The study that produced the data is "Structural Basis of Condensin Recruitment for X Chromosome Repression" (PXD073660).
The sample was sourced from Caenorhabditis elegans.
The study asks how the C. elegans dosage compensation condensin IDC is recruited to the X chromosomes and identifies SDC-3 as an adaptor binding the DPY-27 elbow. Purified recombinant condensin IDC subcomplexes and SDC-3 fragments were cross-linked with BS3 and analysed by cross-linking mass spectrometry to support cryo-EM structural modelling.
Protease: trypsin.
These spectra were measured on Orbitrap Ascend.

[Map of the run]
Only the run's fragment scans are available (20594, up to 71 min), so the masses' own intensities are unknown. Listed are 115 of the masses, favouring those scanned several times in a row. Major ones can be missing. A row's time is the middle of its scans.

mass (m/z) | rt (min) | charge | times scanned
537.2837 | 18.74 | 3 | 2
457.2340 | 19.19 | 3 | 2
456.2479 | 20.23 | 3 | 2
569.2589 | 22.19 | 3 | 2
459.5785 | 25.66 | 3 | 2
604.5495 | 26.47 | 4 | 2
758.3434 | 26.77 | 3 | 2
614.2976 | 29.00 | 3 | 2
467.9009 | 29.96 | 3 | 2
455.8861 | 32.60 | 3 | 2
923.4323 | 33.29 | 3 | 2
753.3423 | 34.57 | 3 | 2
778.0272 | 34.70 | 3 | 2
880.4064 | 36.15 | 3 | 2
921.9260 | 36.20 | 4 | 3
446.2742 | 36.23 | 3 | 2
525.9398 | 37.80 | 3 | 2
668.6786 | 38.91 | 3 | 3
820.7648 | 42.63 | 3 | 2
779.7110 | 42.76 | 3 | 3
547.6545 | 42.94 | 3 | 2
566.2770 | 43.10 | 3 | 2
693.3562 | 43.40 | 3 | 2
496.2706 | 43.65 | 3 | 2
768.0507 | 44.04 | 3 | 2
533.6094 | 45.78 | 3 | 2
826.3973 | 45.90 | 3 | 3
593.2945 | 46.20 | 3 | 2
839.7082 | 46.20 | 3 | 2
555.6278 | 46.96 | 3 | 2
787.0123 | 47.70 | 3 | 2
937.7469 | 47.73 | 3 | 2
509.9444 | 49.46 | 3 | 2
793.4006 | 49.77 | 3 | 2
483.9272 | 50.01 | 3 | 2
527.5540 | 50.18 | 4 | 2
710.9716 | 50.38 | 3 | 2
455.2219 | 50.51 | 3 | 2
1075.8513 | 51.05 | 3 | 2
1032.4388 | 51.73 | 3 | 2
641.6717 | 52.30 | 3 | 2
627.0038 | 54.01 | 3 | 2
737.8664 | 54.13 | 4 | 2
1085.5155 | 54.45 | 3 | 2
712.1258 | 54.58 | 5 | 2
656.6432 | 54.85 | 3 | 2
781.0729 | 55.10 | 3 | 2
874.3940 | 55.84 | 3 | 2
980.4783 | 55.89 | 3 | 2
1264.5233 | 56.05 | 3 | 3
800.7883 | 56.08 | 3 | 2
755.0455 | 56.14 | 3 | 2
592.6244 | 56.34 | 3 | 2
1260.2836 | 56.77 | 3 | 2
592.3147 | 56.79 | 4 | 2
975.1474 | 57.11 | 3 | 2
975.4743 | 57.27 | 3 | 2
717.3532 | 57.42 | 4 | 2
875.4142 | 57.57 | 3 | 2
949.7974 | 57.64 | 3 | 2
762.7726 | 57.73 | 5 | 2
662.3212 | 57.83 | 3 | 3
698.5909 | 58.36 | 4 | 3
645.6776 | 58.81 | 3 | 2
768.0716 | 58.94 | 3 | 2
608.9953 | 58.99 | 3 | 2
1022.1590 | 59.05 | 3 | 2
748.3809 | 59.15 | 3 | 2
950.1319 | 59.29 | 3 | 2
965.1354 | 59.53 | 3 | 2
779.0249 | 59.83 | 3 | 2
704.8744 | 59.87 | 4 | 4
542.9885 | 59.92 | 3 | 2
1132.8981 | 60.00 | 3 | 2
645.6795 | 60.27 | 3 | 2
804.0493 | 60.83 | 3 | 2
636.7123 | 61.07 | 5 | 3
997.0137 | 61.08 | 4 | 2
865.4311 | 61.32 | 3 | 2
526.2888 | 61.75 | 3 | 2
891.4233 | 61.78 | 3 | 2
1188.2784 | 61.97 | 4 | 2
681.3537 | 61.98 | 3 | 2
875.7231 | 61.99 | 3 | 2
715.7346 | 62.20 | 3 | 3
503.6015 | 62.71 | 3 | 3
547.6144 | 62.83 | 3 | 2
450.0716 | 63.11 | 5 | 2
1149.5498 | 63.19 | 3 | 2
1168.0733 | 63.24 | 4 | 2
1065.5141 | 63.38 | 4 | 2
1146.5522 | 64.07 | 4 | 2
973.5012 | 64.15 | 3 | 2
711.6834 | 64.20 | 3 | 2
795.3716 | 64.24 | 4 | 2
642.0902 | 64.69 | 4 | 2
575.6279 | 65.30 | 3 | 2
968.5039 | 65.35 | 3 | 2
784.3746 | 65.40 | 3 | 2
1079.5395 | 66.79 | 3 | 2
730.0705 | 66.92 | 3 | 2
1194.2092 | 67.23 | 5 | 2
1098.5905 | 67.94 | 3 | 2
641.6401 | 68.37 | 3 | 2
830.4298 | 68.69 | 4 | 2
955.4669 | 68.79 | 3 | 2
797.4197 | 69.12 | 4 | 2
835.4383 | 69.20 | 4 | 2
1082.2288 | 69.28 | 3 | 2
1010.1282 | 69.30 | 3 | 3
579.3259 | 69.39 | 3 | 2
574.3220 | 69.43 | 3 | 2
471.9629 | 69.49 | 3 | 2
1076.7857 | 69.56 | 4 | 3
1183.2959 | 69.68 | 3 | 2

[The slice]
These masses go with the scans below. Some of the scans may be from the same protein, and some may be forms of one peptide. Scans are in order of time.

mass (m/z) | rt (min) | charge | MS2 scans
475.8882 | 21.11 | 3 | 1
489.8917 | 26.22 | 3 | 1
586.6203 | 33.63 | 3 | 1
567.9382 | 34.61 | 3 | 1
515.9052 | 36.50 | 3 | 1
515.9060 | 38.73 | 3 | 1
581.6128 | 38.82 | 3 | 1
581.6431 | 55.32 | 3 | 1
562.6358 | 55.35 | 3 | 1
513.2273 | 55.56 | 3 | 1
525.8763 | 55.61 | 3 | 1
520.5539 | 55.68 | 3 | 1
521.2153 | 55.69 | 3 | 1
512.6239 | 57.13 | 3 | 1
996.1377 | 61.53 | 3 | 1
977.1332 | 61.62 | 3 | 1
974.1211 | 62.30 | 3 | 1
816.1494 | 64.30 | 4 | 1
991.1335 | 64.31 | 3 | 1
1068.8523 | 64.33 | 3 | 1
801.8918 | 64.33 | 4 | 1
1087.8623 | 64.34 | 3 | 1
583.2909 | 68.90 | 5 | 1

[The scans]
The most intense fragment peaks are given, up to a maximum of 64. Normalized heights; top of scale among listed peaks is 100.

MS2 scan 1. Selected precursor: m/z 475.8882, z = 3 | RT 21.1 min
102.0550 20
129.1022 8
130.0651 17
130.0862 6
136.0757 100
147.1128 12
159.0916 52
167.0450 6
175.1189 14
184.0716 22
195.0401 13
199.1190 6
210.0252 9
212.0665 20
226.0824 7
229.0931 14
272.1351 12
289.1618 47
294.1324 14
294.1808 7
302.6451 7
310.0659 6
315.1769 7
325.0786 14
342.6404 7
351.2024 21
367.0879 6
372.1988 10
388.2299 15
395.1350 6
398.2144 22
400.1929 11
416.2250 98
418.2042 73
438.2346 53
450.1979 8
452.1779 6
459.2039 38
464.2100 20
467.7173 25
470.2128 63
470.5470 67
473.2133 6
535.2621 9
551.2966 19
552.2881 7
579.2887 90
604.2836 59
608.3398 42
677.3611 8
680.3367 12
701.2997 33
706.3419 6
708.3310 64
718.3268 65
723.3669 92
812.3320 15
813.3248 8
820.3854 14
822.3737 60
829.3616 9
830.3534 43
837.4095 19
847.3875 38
Best hit: RASTYENWENR [very high]
Assignments:
- 102.06: immonium E
- 136.08: immonium Y
- 159.09: immonium W
- 175.12: y1
- 272.14: y2-NH3
- 289.16: y2
- 294.13: y4-NH3^2
- 302.65: y4^2
- 315.18: b3
- 388.23: a4
- 398.21: b4-H2O
- 400.19: y3-H2O
- 416.23: b4
- 418.20: y3
- 470.21: p-NH3^3
- 470.55: p-NH3^3 isotope
- 551.30: a5
- 579.29: b5
- 604.28: y4
- 680.34: a6
- 701.30: y5-NH3
- 708.33: b6
- 718.33: y5
- 822.37: b7
- 829.36: y6-H2O

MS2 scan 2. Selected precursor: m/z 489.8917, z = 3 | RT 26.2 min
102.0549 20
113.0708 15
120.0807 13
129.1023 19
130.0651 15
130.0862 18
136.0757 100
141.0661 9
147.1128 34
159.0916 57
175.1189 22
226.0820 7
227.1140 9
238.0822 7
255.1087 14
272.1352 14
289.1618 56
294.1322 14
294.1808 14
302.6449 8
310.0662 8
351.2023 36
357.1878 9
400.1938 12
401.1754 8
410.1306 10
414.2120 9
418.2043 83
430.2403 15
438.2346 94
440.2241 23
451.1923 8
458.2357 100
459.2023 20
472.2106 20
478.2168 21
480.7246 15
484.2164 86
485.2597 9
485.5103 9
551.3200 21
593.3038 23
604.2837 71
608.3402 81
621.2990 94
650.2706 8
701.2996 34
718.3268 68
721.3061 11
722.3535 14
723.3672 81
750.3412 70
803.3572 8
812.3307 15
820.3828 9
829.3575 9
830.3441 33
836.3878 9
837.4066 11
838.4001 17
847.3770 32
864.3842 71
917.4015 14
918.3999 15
Compared with scan 1, this peptide measures about 42.01 Da heavier. Shared peaks include scan 1's y1, y2, y3, y4, y4^2 and y5. Moved by the same mass: scan 1's b3 to 357.19, b4 to 458.24, b5 to 621.30, b6 to 750.34, b7 to 864.38.
Best hit: [Acetyl]-RASTYENWENR [moderate]
Assignments:
- 102.05: immonium E
- 136.08: immonium Y
- 159.09: immonium W
- 175.12: y1
- 272.14: y2-NH3
- 289.16: y2
- 294.13: y4-NH3^2
- 302.64: y4^2
- 357.19: b3
- 400.19: y3-H2O
- 401.18: y3-NH3
- 418.20: y3
- 430.24: a4
- 440.22: b4-H2O
- 458.24: b4
- 484.22: p-NH3^3
- 593.30: a5
- 604.28: y4
- 621.30: b5
- 701.30: y5-NH3
- 718.33: y5
- 750.34: b6
- 829.36: y6-H2O
- 830.34: y6-NH3
- 836.39: a7
- 847.38: y6
- 864.38: b7

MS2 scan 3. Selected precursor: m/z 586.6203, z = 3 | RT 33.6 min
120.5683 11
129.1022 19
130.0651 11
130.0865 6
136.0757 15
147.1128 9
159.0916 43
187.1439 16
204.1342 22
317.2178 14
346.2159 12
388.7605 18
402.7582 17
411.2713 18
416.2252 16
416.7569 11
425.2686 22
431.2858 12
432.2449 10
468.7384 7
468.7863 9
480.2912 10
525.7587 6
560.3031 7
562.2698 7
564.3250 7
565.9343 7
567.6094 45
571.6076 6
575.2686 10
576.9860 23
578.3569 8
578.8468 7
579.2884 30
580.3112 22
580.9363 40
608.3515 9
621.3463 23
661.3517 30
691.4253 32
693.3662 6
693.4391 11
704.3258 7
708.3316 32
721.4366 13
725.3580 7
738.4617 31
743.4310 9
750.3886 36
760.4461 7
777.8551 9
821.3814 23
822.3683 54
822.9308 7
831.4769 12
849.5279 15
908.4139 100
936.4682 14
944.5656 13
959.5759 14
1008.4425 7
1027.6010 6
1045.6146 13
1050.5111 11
Best hit: unidentified

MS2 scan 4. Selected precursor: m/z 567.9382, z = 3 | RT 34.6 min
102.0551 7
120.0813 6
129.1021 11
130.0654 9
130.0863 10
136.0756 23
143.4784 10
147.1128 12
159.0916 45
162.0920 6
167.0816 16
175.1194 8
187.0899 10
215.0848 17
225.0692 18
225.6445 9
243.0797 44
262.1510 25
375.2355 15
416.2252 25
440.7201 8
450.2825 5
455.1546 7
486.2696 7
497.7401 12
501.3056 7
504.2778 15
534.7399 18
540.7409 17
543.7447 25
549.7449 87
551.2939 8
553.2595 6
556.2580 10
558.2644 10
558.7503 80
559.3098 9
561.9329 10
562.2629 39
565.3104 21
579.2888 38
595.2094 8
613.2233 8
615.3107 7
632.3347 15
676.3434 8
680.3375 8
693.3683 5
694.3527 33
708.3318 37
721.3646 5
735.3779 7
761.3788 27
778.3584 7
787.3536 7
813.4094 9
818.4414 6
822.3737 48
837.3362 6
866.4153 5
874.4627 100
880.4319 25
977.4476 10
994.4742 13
Relative to scan 1, this peptide measures about 276.15 Da heavier. The peaks in common include scan 1's b4, b5, b6 and b7. Shifted by that mass, divided by the ion's charge: that scan's y2 to 565.31 (y4 here), y3 to 694.35 (y5 here), y4 to 880.43 (y6 here), y4^2 to 440.72 (y6^2 here), y5 to 994.47 (y7 here).
Best hit: RASTYENWEN[Deamidated]RFK [very high]
Assignments:
- 102.06: immonium E
- 120.08: immonium F
- 129.10: y1-H2O
- 130.09: y1-NH3
- 136.08: immonium Y
- 147.11: y1
- 159.09: immonium W
- 225.64: y3^2
- 416.23: b4
- 440.72: y6^2
- 450.28: y3
- 497.74: y7^2
- 551.29: a5
- 553.26: y8-H2O^2
- 561.93: p-H2O^3
- 562.26: y8^2
- 565.31: y4
- 579.29: b5
- 676.34: y5-H2O
- 680.34: a6
- 694.35: y5
- 708.33: b6
- 822.37: b7
- 880.43: y6
- 977.45: y7-NH3
- 994.47: y7

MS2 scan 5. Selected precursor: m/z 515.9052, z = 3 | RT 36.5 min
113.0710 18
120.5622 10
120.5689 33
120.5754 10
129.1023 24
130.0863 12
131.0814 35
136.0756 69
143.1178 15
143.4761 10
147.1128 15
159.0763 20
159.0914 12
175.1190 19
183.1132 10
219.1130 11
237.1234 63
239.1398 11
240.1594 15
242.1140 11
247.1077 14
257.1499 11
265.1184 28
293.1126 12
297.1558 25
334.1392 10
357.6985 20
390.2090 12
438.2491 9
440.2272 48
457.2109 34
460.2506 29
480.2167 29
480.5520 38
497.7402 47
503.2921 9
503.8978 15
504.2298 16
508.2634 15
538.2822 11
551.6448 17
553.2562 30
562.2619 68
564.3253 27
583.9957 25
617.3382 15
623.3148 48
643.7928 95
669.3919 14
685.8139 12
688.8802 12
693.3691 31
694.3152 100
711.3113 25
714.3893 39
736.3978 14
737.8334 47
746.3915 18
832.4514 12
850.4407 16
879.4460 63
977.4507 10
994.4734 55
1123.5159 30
Compared with scan 4, the neutral mass is about 156.10 Da lighter. The peaks in common include that scan's y1, y7, y7^2 and y8^2.
Best hit: ASTYEN[Deamidated]WENRFK [very high]
Assignments:
- 129.10: y1-H2O
- 130.09: y1-NH3
- 131.08: a2
- 136.08: immonium Y
- 147.11: y1
- 159.08: b2
- 159.09: immonium W
- 237.12: int TY-CO
- 242.11: b3-H2O
- 247.11: int TY-H2O
- 265.12: int TY
- 293.11: int YE
- 440.23: y6^2
- 497.74: y7^2
- 553.26: y8-H2O^2
- 562.26: y8^2
- 564.33: y4
- 643.79: y9^2
- 693.37: y5
- 694.32: y10^2
- 737.83: y11^2
- 879.45: y6
- 977.45: y7-NH3
- 994.47: y7
- 1123.52: y8

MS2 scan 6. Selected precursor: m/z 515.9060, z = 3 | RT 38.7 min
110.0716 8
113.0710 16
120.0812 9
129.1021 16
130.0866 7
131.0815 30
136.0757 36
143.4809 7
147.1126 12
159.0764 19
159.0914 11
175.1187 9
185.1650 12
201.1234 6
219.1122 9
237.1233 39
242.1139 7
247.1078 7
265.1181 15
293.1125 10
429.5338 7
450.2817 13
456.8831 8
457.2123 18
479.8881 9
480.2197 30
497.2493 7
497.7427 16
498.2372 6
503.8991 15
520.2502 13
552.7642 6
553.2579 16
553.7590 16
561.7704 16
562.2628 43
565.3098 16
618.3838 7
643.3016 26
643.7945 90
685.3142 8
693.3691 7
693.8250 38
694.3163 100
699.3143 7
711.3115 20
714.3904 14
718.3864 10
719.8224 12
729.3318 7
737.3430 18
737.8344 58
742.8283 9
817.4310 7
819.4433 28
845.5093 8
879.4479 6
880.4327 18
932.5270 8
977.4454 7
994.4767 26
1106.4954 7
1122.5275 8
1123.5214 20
The same precursor as scan 5, but 2 min later. A modification may sit on another residue here, which would move the fragments between the two sites. Shared peaks include that scan's y1, y7, y7^2, y8, y8^2, y9^2, y10^2 and y11^2.
Best hit: ASTYENWEN[Deamidated]RFK [high]
Assignments:
- 120.08: immonium F
- 129.10: y1-H2O
- 130.09: y1-NH3
- 131.08: a2
- 136.08: immonium Y
- 147.11: y1
- 159.08: b2
- 159.09: immonium W
- 237.12: int TY-CO
- 242.11: b3-H2O
- 247.11: int TY-H2O
- 265.12: int TY
- 293.11: int YE
- 429.53: y9^3
- 450.28: y3
- 497.74: y7^2
- 553.26: y8-H2O^2
- 553.76: y8-H2O^2 isotope
- 562.26: y8^2
- 565.31: y4
- 643.79: y9^2
- 685.31: y10-H2O^2
- 694.32: y10^2
- 737.83: y11^2
- 880.43: y6
- 977.45: y7-NH3
- 994.48: y7
- 1106.50: y8-NH3
- 1123.52: y8

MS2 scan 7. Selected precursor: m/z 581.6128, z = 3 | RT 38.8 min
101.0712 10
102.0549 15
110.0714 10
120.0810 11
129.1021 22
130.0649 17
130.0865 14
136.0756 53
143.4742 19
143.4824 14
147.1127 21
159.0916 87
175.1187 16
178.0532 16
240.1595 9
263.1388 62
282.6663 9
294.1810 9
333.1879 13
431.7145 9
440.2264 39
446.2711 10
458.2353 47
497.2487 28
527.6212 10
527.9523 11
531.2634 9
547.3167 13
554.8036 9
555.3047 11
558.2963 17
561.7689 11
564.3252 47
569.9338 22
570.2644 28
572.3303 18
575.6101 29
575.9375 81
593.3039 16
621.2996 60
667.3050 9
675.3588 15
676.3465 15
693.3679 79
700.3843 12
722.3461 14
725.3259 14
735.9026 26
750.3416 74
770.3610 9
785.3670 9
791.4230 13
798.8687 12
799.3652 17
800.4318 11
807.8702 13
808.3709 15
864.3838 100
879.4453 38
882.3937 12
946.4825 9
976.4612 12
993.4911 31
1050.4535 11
Compared with scan 5, this peptide measures about 197.12 Da heavier. Shared peaks include that scan's y1, y4, y5, y6 and y6^2.
Best hit: [Acetyl]-RASTYENWENRFK [moderate]
Assignments:
- 102.05: immonium E
- 120.08: immonium F
- 129.10: y1-H2O
- 130.09: y1-NH3
- 136.08: immonium Y
- 147.11: y1
- 159.09: immonium W
- 282.67: y4^2
- 294.18: y2
- 431.71: y6-NH3^2
- 440.23: y6^2
- 458.24: b4
- 497.25: y7^2
- 561.77: y8^2
- 564.33: y4
- 575.61: p-H2O^3
- 575.94: p-NH3^3
- 593.30: a5
- 621.30: b5
- 675.36: y5-H2O
- 676.35: y5-NH3
- 693.37: y5
- 722.35: a6
- 725.33: b11^2
- 750.34: b6
- 798.87: b12^2
- 799.37: b12^2 isotope
- 864.38: b7
- 879.45: y6
- 976.46: y7-NH3
- 993.49: y7

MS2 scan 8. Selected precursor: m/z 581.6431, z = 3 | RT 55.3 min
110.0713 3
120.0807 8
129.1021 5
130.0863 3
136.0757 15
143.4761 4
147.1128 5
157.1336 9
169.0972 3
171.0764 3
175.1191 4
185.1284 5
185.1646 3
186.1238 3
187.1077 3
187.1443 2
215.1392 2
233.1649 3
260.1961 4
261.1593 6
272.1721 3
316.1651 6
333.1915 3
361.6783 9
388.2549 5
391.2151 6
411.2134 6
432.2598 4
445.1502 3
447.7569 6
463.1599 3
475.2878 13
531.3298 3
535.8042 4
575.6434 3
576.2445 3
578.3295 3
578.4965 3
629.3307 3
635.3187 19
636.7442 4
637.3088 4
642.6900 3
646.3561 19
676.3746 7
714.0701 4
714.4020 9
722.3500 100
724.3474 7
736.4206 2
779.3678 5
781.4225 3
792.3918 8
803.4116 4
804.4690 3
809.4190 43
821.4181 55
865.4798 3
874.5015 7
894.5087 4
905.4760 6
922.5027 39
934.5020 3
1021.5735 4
Best hit: FK[Carbamidomethyl]VVDYLVSC[Carbamidomethyl]SGALK [low]; alternatively [Carbamidomethyl]-FKVVDYLVSC[Carbamidomethyl]SGALK [very low]
The fragments leave the site open.
Assignments (first sequence):
- 120.08: immonium F
- 129.10: y1-H2O
- 130.09: y1-NH3
- 136.08: immonium Y
- 147.11: y1
- 157.13: int AL-CO
- 169.10: int VS-H2O
- 185.13: int AL
- 187.11: int VS
- 260.20: y2
- 316.17: b2-NH3
- 333.19: b2
- 361.68: y7^2
- 388.25: y4
- 411.21: y8^2
- 432.26: b3
- 475.29: y5
- 531.33: b4
- 575.64: p-H2O^3
- 629.33: b5-NH3
- 635.32: y6
- 646.36: b5
- 722.35: y7
- 781.42: a6
- 792.39: b6-NH3
- 803.41: y8-H2O
- 809.42: b6
- 821.42: y8
- 894.51: a7
- 905.48: b7-NH3
- 922.50: b7
- 934.50: y9
- 1021.57: b8

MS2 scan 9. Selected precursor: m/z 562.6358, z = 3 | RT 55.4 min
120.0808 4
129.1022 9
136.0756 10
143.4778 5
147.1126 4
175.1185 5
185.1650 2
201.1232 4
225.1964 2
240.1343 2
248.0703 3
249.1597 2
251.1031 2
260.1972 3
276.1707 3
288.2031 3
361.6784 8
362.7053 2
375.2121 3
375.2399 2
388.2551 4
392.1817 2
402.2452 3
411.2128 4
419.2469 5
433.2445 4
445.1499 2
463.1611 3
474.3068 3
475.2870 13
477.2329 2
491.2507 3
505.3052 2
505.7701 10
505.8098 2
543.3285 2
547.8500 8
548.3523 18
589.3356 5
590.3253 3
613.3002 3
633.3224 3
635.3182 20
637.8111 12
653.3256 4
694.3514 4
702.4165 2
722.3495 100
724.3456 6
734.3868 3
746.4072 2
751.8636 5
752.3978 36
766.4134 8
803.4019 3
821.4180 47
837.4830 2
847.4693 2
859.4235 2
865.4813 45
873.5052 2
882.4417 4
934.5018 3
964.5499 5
Best hit: FKVVDYLVSC[Carbamidomethyl]SGALK [very high]
Assignments:
- 120.08: immonium F
- 129.10: y1-H2O
- 136.08: immonium Y
- 147.11: y1
- 248.07: int SC[Carbamidomethyl]
- 260.20: y2
- 276.17: b2
- 361.68: y7^2
- 375.24: b3
- 388.26: y4
- 392.18: int DYL
- 411.21: y8^2
- 433.24: b7^2
- 474.31: b4
- 475.29: y5
- 477.23: int VVDY
- 491.25: int VDYL
- 589.34: b5
- 635.32: y6
- 722.35: y7
- 734.39: b6-H2O
- 752.40: b6
- 803.40: y8-H2O
- 821.42: y8
- 837.48: a7
- 847.47: b7-H2O
- 865.48: b7
- 934.50: y9
- 964.55: b8

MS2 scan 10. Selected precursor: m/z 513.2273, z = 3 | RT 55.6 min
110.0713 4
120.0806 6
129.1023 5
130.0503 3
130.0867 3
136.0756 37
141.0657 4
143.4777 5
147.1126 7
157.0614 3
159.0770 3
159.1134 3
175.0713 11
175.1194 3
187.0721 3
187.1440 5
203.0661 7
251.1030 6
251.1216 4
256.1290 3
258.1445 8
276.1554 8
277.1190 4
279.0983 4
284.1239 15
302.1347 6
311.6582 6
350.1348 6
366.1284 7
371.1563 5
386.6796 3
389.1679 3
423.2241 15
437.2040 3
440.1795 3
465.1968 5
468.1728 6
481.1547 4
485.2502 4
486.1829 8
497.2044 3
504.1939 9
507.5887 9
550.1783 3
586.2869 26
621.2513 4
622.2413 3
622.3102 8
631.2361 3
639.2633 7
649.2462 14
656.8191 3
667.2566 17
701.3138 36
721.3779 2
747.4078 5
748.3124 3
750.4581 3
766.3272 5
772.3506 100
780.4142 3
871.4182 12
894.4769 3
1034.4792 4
Best hit: DSVSDYVADYFEK [very high]
Assignments:
- 120.08: immonium F
- 129.10: y1-H2O
- 130.09: y1-NH3
- 136.08: immonium Y
- 147.11: y1
- 159.08: int AD-CO
- 175.07: a2
- 187.07: int AD
- 203.07: b2
- 251.10: int DY-CO
- 258.14: y2-H2O
- 276.16: y2
- 277.12: int FE
- 279.10: int DY
- 284.12: b3-H2O
- 302.13: b3
- 350.13: int ADY
- 366.13: int SDY
- 371.16: b4-H2O
- 386.68: y6^2
- 389.17: b4
- 423.22: y3
- 440.18: int YFE
- 465.20: int VSDY
- 486.18: b5-H2O
- 497.20: int ADYF
- 504.19: b5
- 586.29: y4
- 639.26: a6
- 649.25: b6-H2O
- 667.26: b6
- 701.31: y5
- 748.31: b7-H2O
- 766.33: b7
- 772.35: y6
- 871.42: y7
- 1034.48: y8

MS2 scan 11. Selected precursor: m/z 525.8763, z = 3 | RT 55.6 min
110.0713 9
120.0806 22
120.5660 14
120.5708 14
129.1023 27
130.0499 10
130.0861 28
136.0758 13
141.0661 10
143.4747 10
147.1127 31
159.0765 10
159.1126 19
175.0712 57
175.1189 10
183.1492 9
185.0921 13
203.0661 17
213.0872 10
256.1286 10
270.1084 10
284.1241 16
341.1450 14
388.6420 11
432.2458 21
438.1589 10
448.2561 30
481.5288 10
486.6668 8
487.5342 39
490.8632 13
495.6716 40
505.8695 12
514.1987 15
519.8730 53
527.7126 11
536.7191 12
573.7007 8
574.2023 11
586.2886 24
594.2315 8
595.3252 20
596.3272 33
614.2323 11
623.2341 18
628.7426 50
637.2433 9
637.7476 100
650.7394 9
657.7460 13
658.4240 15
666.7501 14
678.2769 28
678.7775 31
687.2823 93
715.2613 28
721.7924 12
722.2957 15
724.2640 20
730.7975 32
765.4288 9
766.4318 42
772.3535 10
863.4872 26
Compared with scan 10, this peptide measures about 37.95 Da heavier. The peaks in common include that scan's b2, y1, y4 and y6.
Best hit: DSVSDYVADYFEK + a calcium ion in place of two protons (+37.947 Da) (site open) [high]
Assignments:
- 120.08: immonium F
- 129.10: y1-H2O
- 130.09: y1-NH3
- 136.08: immonium Y
- 147.11: y1
- 175.07: a2
- 203.07: b2
- 284.12: b3-H2O
- 487.53: y12^3
- 519.87: p-H2O^3
- 586.29: y4
- 594.23: y9^2
- 628.74: y10-H2O^2
- 637.75: y10^2
- 678.28: y11-H2O^2
- 678.78: y11-H2O^2 isotope
- 687.28: y11^2
- 721.79: y12-H2O^2
- 722.30: y12-H2O^2 isotope
- 730.80: y12^2
- 772.35: y6

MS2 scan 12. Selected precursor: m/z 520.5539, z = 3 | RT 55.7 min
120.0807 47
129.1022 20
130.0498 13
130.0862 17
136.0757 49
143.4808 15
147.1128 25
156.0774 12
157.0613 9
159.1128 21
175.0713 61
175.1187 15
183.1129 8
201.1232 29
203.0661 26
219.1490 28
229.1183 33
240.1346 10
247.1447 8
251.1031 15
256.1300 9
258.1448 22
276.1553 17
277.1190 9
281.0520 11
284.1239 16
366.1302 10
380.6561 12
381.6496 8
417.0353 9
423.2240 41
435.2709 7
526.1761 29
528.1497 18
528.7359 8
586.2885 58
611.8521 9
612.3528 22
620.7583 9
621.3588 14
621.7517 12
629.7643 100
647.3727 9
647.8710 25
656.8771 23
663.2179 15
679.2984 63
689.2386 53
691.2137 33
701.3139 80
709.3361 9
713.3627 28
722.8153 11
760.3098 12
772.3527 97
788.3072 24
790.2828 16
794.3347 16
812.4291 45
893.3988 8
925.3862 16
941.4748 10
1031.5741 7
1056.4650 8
Against scan 10, the neutral mass is about 21.98 Da heavier. Shared peaks include that scan's b2, y1, y2, y3, y4, y5 and y6. Moved by the same mass: scan 10's b5 to 526.18, b6 to 689.24, b7 to 788.31.
Best hit: DSVSDYVADYFEK + a sodium ion in place of a proton (+21.982 Da) (site open) [high]
Assignments:
- 120.08: immonium F
- 129.10: y1-H2O
- 130.09: y1-NH3
- 136.08: immonium Y
- 147.11: y1
- 175.07: a2
- 203.07: b2
- 258.14: y2-H2O
- 276.16: y2
- 277.12: int FE
- 284.12: b3-H2O
- 423.22: y3
- 526.18: b5
- 586.29: y4
- 620.76: y10-H2O^2
- 629.76: y10^2
- 679.30: y11^2
- 689.24: b6
- 701.31: y5
- 722.82: y12^2
- 760.31: a7
- 772.35: y6
- 788.31: b7

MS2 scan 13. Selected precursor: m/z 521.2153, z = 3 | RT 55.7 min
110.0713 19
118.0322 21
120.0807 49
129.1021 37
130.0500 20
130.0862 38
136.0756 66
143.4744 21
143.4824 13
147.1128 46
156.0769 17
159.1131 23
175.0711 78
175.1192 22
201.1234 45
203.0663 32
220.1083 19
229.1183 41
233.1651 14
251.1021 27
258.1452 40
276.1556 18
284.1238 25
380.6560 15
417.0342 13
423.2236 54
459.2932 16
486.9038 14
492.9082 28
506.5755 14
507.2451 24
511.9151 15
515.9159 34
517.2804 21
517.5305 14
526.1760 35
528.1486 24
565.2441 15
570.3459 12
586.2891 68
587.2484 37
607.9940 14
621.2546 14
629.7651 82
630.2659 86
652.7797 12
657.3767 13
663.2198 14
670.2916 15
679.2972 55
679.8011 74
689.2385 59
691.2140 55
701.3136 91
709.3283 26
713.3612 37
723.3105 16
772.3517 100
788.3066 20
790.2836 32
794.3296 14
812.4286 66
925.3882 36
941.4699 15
Relative to scan 10, this peptide measures about 23.96 Da heavier. Shared peaks include that scan's b2, y1, y2, y3, y4, y5 and y6. Moved by the same mass: scan 10's b5 to 528.15, b6 to 691.21, b7 to 790.28.
Best hit: DSVSDYVADYFEK plus an aluminium ion in place of three protons (+23.958 Da), site not determined [high]
Assignments:
- 120.08: immonium F
- 129.10: y1-H2O
- 130.09: y1-NH3
- 136.08: immonium Y
- 147.11: y1
- 175.07: a2
- 203.07: b2
- 258.15: y2-H2O
- 276.16: y2
- 284.12: b3-H2O
- 423.22: y3
- 528.15: b5
- 586.29: y4
- 663.22: a6
- 691.21: b6
- 701.31: y5
- 772.35: y6
- 790.28: b7

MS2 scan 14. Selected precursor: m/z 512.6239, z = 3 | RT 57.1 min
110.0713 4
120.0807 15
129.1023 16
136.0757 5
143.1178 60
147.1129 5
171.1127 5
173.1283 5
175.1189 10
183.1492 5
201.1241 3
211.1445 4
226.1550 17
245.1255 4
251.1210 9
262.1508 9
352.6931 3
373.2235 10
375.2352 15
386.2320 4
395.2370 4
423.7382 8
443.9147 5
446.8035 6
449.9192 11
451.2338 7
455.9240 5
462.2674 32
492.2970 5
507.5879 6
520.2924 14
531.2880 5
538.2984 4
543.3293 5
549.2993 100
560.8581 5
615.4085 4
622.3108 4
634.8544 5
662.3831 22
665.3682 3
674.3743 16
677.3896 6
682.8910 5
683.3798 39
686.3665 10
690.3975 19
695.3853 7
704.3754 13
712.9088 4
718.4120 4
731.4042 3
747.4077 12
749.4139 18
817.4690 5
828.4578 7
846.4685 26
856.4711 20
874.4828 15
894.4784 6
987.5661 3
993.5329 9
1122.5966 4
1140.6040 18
Best hit: GIPKFFPSLSSLSR [very high]
Assignments:
- 120.08: immonium F
- 143.12: a2
- 171.11: b2
- 173.13: int SL-CO
- 175.12: y1
- 183.15: int IP-CO
- 201.12: int SL
- 211.14: int IP
- 226.16: int PK
- 245.13: y2-NH3
- 262.15: y2
- 373.22: int PKF
- 375.24: y3
- 423.74: y8^2
- 455.92: y12^3
- 462.27: y4
- 520.29: int PKFF
- 531.29: y5-H2O
- 543.33: b5
- 549.30: y5
- 634.85: y11^2
- 662.38: y6
- 674.37: y12-H2O^2
- 683.38: y12^2
- 690.40: b6
- 704.38: int PKFFPS
- 731.40: y7-H2O
- 749.41: y7
- 828.46: y8-H2O
- 846.47: y8
- 856.47: b8-H2O
- 874.48: b8
- 987.57: b9
- 993.53: y9
- 1122.60: y10-H2O
- 1140.60: y10

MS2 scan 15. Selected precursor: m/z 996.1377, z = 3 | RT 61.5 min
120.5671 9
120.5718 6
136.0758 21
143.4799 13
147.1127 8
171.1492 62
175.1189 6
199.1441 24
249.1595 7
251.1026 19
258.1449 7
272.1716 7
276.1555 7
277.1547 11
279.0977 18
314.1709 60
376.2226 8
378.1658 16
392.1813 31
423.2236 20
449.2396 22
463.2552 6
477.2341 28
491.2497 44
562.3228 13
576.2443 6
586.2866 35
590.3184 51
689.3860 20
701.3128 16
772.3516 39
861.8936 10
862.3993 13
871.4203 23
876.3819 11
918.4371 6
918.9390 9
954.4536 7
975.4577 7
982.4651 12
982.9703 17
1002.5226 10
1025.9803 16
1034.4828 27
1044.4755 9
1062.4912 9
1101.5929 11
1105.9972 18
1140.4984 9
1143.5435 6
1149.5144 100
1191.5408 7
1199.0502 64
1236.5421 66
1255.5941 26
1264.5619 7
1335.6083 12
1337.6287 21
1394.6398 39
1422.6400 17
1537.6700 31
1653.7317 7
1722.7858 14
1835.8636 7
Relative to scan 10, this peptide measures about 1448.73 Da heavier. Shared peaks include that scan's y1, y2, y3, y4, y5, y6, y7 and y8.
Best hit: VVDYLVSC[Carbamidomethyl]SGALK[Carbamidomethyl]DSVSDYVADYFEK [high]
Assignments:
- 136.08: immonium Y
- 147.11: y1
- 171.15: a2
- 199.14: b2
- 249.16: int YL-CO
- 251.10: int DY-CO
- 258.14: y2-H2O
- 276.16: y2
- 277.15: int YL
- 279.10: int DY
- 314.17: b3
- 376.22: int YLV
- 378.17: y6-NH3^2
- 392.18: int DYL
- 423.22: y3
- 449.24: a4
- 463.26: int YLVS
- 477.23: b4
- 491.25: int VDYL
- 562.32: a5
- 586.29: y4
- 590.32: b5
- 689.39: b6
- 701.31: y5
- 772.35: y6
- 861.89: y14^2
- 862.40: y14^2 isotope
- 871.42: y7
- 918.44: y15^2
- 918.94: y15^2 isotope
- 982.47: y17^2
- 982.97: y17^2 isotope
- 1025.98: y18^2
- 1034.48: y8
- 1062.49: b10-H2O
- 1106.00: y19^2
- 1143.54: b21^2
- 1149.51: y9
- 1199.05: y21^2
- 1236.54: y10
- 1255.59: y22^2
- 1335.61: y11
- 1394.64: y24^2
- 1422.64: y12
- 1537.67: y13
- 1722.79: y14
- 1835.86: y15

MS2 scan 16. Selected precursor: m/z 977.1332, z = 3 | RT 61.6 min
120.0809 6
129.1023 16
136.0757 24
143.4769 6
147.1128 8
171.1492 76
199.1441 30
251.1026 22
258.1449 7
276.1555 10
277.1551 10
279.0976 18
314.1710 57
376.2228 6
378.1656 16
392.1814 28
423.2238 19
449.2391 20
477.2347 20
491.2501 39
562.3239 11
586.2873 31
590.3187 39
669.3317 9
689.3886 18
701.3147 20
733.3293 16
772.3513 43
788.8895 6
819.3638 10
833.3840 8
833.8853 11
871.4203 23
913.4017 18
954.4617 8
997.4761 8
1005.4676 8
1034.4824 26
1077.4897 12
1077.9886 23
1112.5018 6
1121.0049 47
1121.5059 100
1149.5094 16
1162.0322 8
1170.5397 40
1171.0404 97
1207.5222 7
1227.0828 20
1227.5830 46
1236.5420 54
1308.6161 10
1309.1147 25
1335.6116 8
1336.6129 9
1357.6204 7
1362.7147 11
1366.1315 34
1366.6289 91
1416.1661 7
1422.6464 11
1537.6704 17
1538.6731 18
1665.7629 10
Relative to scan 15, this peptide measures about 57.01 Da lighter. The peaks in common include that scan's y6, y7, y8, y9, y10, y11, y12 and y13. Shifted by that mass, divided by the ion's charge: that scan's y14 to 1665.76, y14^2 to 833.38, y18^2 to 997.48, y19^2 to 1077.49, y21^2 to 1170.54.
Best hit: VVDYLVSC[Carbamidomethyl]SGALKDSVSDYVADYFEK [very high]
Assignments:
- 120.08: immonium F
- 129.10: y1-H2O
- 136.08: immonium Y
- 147.11: y1
- 171.15: a2
- 199.14: b2
- 251.10: int DY-CO
- 258.14: y2-H2O
- 276.16: y2
- 277.16: int YL
- 279.10: int DY
- 314.17: b3
- 376.22: int YLV
- 378.17: y6-NH3^2
- 392.18: int DYL
- 423.22: y3
- 449.24: a4
- 477.23: b4
- 491.25: int VDYL
- 562.32: a5
- 586.29: y4
- 590.32: b5
- 689.39: b6
- 701.31: y5
- 772.35: y6
- 788.89: b15-H2O^2
- 833.38: y14^2
- 833.89: y14^2 isotope
- 871.42: y7
- 997.48: y18^2
- 1005.47: b9-H2O
- 1034.48: y8
- 1077.49: y19^2
- 1077.99: y19^2 isotope
- 1112.50: y20-NH3^2
- 1121.00: y20^2
- 1121.51: y20^2 isotope
- 1149.51: y9
- 1162.03: y21-NH3^2
- 1170.54: y21^2
- 1171.04: y21^2 isotope
- 1227.08: y22^2
- 1227.58: y22^2 isotope
- 1236.54: y10
- 1308.62: y23^2
- 1309.11: y23^2 isotope
- 1335.61: y11
- 1336.61: y11 isotope
- 1357.62: y24-NH3^2
- 1366.13: y24^2
- 1366.63: y24^2 isotope
- 1422.65: y12
- 1537.67: y13
- 1538.67: y13 isotope
- 1665.76: y14

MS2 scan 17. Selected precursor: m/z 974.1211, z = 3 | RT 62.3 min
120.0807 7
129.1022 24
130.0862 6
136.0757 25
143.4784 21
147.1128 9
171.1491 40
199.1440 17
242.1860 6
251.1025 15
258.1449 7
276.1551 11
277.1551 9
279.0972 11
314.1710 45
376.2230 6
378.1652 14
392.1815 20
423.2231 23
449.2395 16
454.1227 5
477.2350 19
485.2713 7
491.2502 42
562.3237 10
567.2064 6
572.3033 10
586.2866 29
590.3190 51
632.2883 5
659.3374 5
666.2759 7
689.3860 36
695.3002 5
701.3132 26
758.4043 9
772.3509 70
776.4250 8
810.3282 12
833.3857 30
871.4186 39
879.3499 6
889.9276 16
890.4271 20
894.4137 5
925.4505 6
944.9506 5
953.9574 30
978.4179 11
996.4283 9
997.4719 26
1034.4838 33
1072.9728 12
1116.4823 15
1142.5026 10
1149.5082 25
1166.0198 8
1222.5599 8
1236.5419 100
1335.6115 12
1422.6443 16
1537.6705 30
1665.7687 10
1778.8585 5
Against scan 16, this peptide measures about 9.04 Da lighter. Shared peaks include that scan's y9, y10, y11, y12, y13, y14, y14^2 and y18^2. Moved by the same mass, divided by the ion's charge: that scan's y19^2 to 1072.97, y20^2 to 1116.48, y21^2 to 1166.02, y22^2 to 1222.56.
Best hit: VVDYLVSC[Trioxidation]SGALKDSVSDYVADYFEK [high]
Assignments:
- 120.08: immonium F
- 129.10: y1-H2O
- 130.09: y1-NH3
- 136.08: immonium Y
- 147.11: y1
- 171.15: a2
- 199.14: b2
- 242.19: int LK
- 251.10: int DY-CO
- 258.14: y2-H2O
- 276.16: y2
- 277.16: int YL
- 279.10: int DY
- 314.17: b3
- 376.22: int YLV
- 378.17: y6-NH3^2
- 392.18: int DYL
- 423.22: y3
- 449.24: a4
- 477.24: b4
- 491.25: int VDYL
- 562.32: a5
- 572.30: b5-H2O
- 586.29: y4
- 590.32: b5
- 689.39: b6
- 701.31: y5
- 758.40: b7-H2O
- 772.35: y6
- 776.43: b7
- 833.39: y14^2
- 871.42: y7
- 889.93: y15^2
- 890.43: y15^2 isotope
- 925.45: y16^2
- 944.95: y17-H2O^2
- 953.96: y17^2
- 996.43: b9-H2O
- 997.47: y18^2
- 1034.48: y8
- 1072.97: y19^2
- 1116.48: y20^2
- 1142.50: b11
- 1149.51: y9
- 1166.02: y21^2
- 1222.56: y22^2
- 1236.54: y10
- 1335.61: y11
- 1422.64: y12
- 1537.67: y13
- 1665.77: y14
- 1778.86: y15

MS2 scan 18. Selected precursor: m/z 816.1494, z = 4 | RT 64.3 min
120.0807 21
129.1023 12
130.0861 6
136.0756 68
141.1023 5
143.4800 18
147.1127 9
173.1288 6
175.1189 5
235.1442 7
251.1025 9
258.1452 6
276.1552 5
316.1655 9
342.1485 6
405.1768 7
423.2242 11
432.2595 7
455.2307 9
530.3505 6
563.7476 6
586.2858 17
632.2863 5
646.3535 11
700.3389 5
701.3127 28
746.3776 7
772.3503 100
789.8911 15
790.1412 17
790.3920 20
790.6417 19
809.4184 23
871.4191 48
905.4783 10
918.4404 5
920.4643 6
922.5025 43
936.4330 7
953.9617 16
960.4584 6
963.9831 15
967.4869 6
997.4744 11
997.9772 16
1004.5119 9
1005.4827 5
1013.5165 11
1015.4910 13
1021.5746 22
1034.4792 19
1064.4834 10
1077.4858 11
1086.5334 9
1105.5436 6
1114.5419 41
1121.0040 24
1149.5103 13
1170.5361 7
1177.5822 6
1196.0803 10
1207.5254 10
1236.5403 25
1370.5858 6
Relative to scan 15, this peptide measures about 275.18 Da heavier. The peaks in common include that scan's y3, y4, y5, y6, y7, y8, y9 and y10.
Best hit: FK[Carbamidomethyl]VVDYLVSC[Carbamidomethyl]SGALKDSVSDYVADYFEK [low]; alternatively [Carbamidomethyl]-FKVVDYLVSC[Carbamidomethyl]SGALKDSVSDYVADYFEK [very low]
The fragments leave the site open.
Assignments (first sequence):
- 120.08: immonium F
- 129.10: y1-H2O
- 130.09: y1-NH3
- 136.08: immonium Y
- 147.11: y1
- 258.15: y2-H2O
- 276.16: y2
- 316.17: b2-NH3
- 423.22: y3
- 432.26: b3
- 586.29: y4
- 646.35: b5
- 701.31: y5
- 772.35: y6
- 790.39: b14-NH3^2
- 809.42: b6
- 871.42: y7
- 905.48: b7-NH3
- 920.46: b16^2
- 922.50: b7
- 953.96: y17^2
- 963.98: b17^2
- 997.47: y18^2
- 997.98: y18^2 isotope
- 1004.51: b18-H2O^2
- 1013.52: b18^2
- 1021.57: b8
- 1034.48: y8
- 1077.49: y19^2
- 1105.54: b20-H2O^2
- 1114.54: b20^2
- 1121.00: y20^2
- 1149.51: y9
- 1170.54: y21^2
- 1196.08: b21^2
- 1236.54: y10

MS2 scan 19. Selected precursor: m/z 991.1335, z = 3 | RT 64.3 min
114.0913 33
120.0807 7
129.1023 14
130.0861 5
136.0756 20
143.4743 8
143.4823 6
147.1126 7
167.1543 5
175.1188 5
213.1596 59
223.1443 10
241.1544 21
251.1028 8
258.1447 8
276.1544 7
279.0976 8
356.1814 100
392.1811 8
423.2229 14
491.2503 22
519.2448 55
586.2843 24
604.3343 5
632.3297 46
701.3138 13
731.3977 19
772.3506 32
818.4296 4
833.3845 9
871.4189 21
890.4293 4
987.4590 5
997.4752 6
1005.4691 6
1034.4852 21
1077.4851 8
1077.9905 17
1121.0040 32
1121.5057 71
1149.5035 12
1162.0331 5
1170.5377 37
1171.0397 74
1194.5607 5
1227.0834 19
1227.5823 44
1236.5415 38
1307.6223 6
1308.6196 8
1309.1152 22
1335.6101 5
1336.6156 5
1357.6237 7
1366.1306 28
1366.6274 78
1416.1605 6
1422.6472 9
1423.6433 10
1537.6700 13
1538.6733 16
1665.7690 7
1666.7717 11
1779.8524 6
Compared with scan 15, the neutral mass is about 15.01 Da lighter. The peaks in common include that scan's y6, y7, y8, y9, y10, y11, y12 and y13.
Best hit: [Acetyl]-VVDYLVSC[Carbamidomethyl]SGALKDSVSDYVADYFEK [high]
Assignments:
- 114.09: a1
- 120.08: immonium F
- 129.10: y1-H2O
- 130.09: y1-NH3
- 136.08: immonium Y
- 147.11: y1
- 213.16: a2
- 223.14: b2-H2O
- 241.15: b2
- 251.10: int DY-CO
- 258.14: y2-H2O
- 276.15: y2
- 279.10: int DY
- 356.18: b3
- 392.18: int DYL
- 423.22: y3
- 491.25: a4
- 519.24: b4
- 586.28: y4
- 604.33: a5
- 632.33: b5
- 701.31: y5
- 731.40: b6
- 772.35: y6
- 818.43: b7
- 833.38: y14^2
- 871.42: y7
- 997.48: y18^2
- 1034.49: y8
- 1077.49: y19^2
- 1077.99: y19^2 isotope
- 1121.00: y20^2
- 1121.51: y20^2 isotope
- 1149.50: y9
- 1162.03: y21-NH3^2
- 1170.54: y21^2
- 1171.04: y21^2 isotope
- 1227.08: y22^2
- 1227.58: y22^2 isotope
- 1236.54: y10
- 1308.62: y23^2
- 1309.12: y23^2 isotope
- 1335.61: y11
- 1336.62: y11 isotope
- 1357.62: y24-NH3^2
- 1366.13: y24^2
- 1366.63: y24^2 isotope
- 1422.65: y12
- 1423.64: y12 isotope
- 1537.67: y13
- 1538.67: y13 isotope
- 1665.77: y14
- 1666.77: y14 isotope

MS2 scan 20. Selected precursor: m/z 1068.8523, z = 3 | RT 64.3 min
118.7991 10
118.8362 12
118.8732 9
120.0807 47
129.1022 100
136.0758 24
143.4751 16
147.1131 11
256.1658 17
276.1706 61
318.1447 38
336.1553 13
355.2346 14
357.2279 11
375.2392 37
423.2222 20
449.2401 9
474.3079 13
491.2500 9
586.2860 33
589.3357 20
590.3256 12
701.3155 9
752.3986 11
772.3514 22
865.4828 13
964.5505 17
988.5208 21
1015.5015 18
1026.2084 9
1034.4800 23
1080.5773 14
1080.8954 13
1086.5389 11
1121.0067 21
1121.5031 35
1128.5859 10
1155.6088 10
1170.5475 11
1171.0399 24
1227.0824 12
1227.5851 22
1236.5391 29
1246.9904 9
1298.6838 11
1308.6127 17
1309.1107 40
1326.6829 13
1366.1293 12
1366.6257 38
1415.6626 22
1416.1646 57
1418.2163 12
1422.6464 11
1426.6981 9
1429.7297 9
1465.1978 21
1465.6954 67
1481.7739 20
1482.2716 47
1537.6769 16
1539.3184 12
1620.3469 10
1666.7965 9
Relative to scan 15, this peptide measures about 218.14 Da heavier. Shared peaks include scan 15's y3, y4, y5, y6, y8, y10, y12 and y13.
Best hit: FKVVDYLVSC[Carbamidomethyl]SGALKDSVSDYVADYFEK [very high]
Assignments:
- 120.08: immonium F
- 129.10: y1-H2O
- 136.08: immonium Y
- 147.11: y1
- 276.17: b2
- 357.23: b3-H2O
- 375.24: b3
- 423.22: y3
- 474.31: b4
- 491.25: int VDYL
- 586.29: y4
- 589.34: b5
- 701.32: y5
- 752.40: b6
- 772.35: y6
- 865.48: b7
- 964.55: b8
- 1034.48: y8
- 1121.01: y20^2
- 1121.50: y20^2 isotope
- 1170.55: y21^2
- 1171.04: y21^2 isotope
- 1227.08: y22^2
- 1227.59: y22^2 isotope
- 1236.54: y10
- 1308.61: y23^2
- 1309.11: y23^2 isotope
- 1366.13: y24^2
- 1415.66: y25^2
- 1416.16: y25^2 isotope
- 1422.65: y12
- 1426.70: b13
- 1465.20: b26^2
- 1465.70: b26^2 isotope
- 1537.68: y13

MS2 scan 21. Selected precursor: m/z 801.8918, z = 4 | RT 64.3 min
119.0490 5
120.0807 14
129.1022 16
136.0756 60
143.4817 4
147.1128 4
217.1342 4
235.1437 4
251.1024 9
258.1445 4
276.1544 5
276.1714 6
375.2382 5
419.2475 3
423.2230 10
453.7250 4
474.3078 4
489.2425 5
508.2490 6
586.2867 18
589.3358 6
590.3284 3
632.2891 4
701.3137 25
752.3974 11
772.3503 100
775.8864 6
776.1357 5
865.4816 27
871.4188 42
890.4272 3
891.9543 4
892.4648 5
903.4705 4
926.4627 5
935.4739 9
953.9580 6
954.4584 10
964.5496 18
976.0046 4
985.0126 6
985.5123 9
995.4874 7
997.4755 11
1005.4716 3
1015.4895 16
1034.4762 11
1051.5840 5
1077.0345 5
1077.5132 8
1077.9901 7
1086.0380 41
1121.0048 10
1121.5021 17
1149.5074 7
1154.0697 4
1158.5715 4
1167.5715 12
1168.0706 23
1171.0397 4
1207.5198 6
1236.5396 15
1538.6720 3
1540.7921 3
The same neutral mass as scan 20, at another charge and at about the same time. The peaks in common include scan 20's y1, y3, y4, y5, y6, y8, y10 and y20^2.
Best hit: FKVVDYLVSC[Carbamidomethyl]SGALKDSVSDYVADYFEK [very high]
Assignments:
- 120.08: immonium F
- 129.10: y1-H2O
- 136.08: immonium Y
- 147.11: y1
- 258.14: y2-H2O
- 276.15: y2
- 276.17: b2
- 375.24: b3
- 423.22: y3
- 474.31: b4
- 586.29: y4
- 589.34: b5
- 701.31: y5
- 752.40: b6
- 772.35: y6
- 865.48: b7
- 871.42: y7
- 891.95: b16^2
- 926.46: b17-H2O^2
- 935.47: b17^2
- 953.96: y17^2
- 954.46: y17^2 isotope
- 964.55: b8
- 976.00: b18-H2O^2
- 985.01: b18^2
- 985.51: b18^2 isotope
- 997.48: y18^2
- 1034.48: y8
- 1051.58: b9
- 1077.03: b20-H2O^2
- 1086.04: b20^2
- 1121.00: y20^2
- 1121.50: y20^2 isotope
- 1149.51: y9
- 1158.57: b21-H2O^2
- 1167.57: b21^2
- 1168.07: b21^2 isotope
- 1236.54: y10

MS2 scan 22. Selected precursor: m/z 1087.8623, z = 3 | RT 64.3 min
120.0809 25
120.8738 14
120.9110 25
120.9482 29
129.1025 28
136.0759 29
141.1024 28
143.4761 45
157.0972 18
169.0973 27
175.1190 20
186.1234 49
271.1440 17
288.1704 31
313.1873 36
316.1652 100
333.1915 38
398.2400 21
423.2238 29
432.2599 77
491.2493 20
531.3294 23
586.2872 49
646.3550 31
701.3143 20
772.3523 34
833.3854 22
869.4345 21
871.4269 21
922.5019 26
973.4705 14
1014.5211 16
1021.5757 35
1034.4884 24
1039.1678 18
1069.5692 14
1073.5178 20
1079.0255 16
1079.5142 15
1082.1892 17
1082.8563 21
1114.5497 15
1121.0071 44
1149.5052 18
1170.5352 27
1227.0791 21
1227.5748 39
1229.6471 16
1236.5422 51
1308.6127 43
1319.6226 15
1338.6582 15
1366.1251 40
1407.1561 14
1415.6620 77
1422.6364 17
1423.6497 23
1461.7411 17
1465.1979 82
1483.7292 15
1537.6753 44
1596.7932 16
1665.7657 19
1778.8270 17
Compared with scan 21, the neutral mass is about 57.03 Da heavier. Recurring here: scan 21's y4, y5, y6, y7, y8, y9, y10 and y20^2. Shifted by that mass: scan 21's b2 to 333.19, b3 to 432.26, b4 to 531.33, b5 to 646.36, b7 to 922.50.
Best hit: FK[Carbamidomethyl]VVDYLVSC[Carbamidomethyl]SGALKDSVSDYVADYFEK [moderate]
Assignments:
- 120.08: immonium F
- 129.10: y1-H2O
- 136.08: immonium Y
- 316.17: b2-NH3
- 333.19: b2
- 423.22: y3
- 432.26: b3
- 491.25: int VDYL
- 531.33: b4
- 586.29: y4
- 646.36: b5
- 701.31: y5
- 772.35: y6
- 833.39: y14^2
- 871.43: y7
- 922.50: b7
- 1021.58: b8
- 1034.49: y8
- 1082.19: p-NH3^3
- 1114.55: b20^2
- 1121.01: y20^2
- 1149.51: y9
- 1170.54: y21^2
- 1227.08: y22^2
- 1227.57: y22^2 isotope
- 1236.54: y10
- 1308.61: y23^2
- 1338.66: b24^2
- 1366.13: y24^2
- 1407.16: y25-NH3^2
- 1415.66: y25^2
- 1422.64: y12
- 1423.65: y12 isotope
- 1465.20: y26^2
- 1483.73: b13
- 1537.68: y13
- 1596.79: b14
- 1665.77: y14

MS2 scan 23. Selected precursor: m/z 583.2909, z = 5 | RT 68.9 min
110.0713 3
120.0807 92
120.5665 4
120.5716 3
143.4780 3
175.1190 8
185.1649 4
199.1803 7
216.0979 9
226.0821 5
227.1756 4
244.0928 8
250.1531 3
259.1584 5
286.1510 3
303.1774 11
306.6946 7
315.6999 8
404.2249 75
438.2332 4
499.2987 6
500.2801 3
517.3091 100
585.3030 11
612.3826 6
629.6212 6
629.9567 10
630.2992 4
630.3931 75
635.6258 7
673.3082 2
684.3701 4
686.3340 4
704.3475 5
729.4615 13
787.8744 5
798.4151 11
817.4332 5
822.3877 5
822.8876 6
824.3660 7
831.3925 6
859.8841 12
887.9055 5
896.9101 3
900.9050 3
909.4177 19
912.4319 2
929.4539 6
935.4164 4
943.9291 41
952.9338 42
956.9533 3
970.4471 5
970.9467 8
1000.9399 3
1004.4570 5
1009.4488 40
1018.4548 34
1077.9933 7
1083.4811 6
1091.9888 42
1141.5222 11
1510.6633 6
Best hit: NESGEDHSVDVELVHAVSMFVILTQR as its M+1 isotope [very high]
Assignments:
- 110.07: immonium H
- 120.08: immonium F
- 175.12: y1
- 199.18: int IL-CO
- 216.10: a2
- 226.08: b2-H2O
- 227.18: int IL
- 244.09: b2
- 250.15: y4-H2O^2
- 259.16: y4^2
- 286.15: y2-NH3
- 303.18: y2
- 306.69: y5-H2O^2
- 315.70: y5^2
- 404.22: y3
- 499.30: y4-H2O
- 500.28: y4-NH3
- 517.31: y4
- 612.38: y5-H2O
- 630.39: y5
- 635.63: b18^3
- 729.46: y6
- 824.37: b15^2
- 859.88: b16^2
- 900.91: b17-NH3^2
- 909.42: b17^2
- 943.93: b18-H2O^2
- 952.93: b18^2
- 1009.45: b19-H2O^2
- 1018.45: b19^2
- 1083.48: b20-NH3^2
- 1091.99: b20^2
- 1141.52: b21^2
- 1510.66: b14

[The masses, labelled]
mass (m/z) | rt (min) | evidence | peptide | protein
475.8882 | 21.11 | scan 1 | RASTYENWENR | dpy-28
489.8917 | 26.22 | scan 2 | [Acetyl]-RASTYENWENR (uncertain) | dpy-28, if the peptide is right
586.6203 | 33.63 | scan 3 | no label | -
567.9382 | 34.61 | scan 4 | RASTYENWEN[Deamidated]RFK | dpy-28
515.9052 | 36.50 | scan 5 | ASTYEN[Deamidated]WENRFK | dpy-28
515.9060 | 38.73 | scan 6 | ASTYENWEN[Deamidated]RFK | dpy-28
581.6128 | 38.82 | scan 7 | [Acetyl]-RASTYENWENRFK (uncertain) | dpy-28, if the peptide is right
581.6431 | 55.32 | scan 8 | FK[Carbamidomethyl]VVDYLVSC[Carbamidomethyl]SGALK (uncertain) | dpy-28, if the peptide is right
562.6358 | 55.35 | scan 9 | FKVVDYLVSC[Carbamidomethyl]SGALK | dpy-28
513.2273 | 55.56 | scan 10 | DSVSDYVADYFEK | dpy-28
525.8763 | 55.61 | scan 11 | DSVSDYVADYFEK with a calcium ion in place of two protons (+37.947 Da); the site is not settled | dpy-28
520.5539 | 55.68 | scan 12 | DSVSDYVADYFEK, carrying a sodium ion in place of a proton (+21.982 Da) at an undetermined site | dpy-28
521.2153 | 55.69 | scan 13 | DSVSDYVADYFEK plus an aluminium ion in place of three protons (+23.958 Da), site not determined | dpy-28
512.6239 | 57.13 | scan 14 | GIPKFFPSLSSLSR | dpy-28
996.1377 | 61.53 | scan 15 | VVDYLVSC[Carbamidomethyl]SGALK[Carbamidomethyl]DSVSDYVADYFEK | dpy-28
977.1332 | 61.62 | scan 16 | VVDYLVSC[Carbamidomethyl]SGALKDSVSDYVADYFEK | dpy-28
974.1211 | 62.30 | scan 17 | VVDYLVSC[Trioxidation]SGALKDSVSDYVADYFEK | dpy-28
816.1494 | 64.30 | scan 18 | FK[Carbamidomethyl]VVDYLVSC[Carbamidomethyl]SGALKDSVSDYVADYFEK (uncertain) | dpy-28, if the peptide is right
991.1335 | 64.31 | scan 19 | [Acetyl]-VVDYLVSC[Carbamidomethyl]SGALKDSVSDYVADYFEK | dpy-28
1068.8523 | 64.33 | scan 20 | FKVVDYLVSC[Carbamidomethyl]SGALKDSVSDYVADYFEK | dpy-28
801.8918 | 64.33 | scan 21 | FKVVDYLVSC[Carbamidomethyl]SGALKDSVSDYVADYFEK | dpy-28
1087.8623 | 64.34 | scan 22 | FK[Carbamidomethyl]VVDYLVSC[Carbamidomethyl]SGALKDSVSDYVADYFEK (uncertain) | dpy-28, if the peptide is right
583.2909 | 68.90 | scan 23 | NESGEDHSVDVELVHAVSMFVILTQR as its M+1 isotope | dpy-28

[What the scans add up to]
- Scans 1, 4, 5, 6, 9, 10, 11, 12, 13, 14, 15, 16, 17, 19, 20, 21 and 23: 9 peptides of Condensin complex subunit 1 (dpy-28, Q9U2M1). These scans cover residues 82-160 of its 1499 residues. Scans 2, 7, 8, 18 and 22 may belong here too.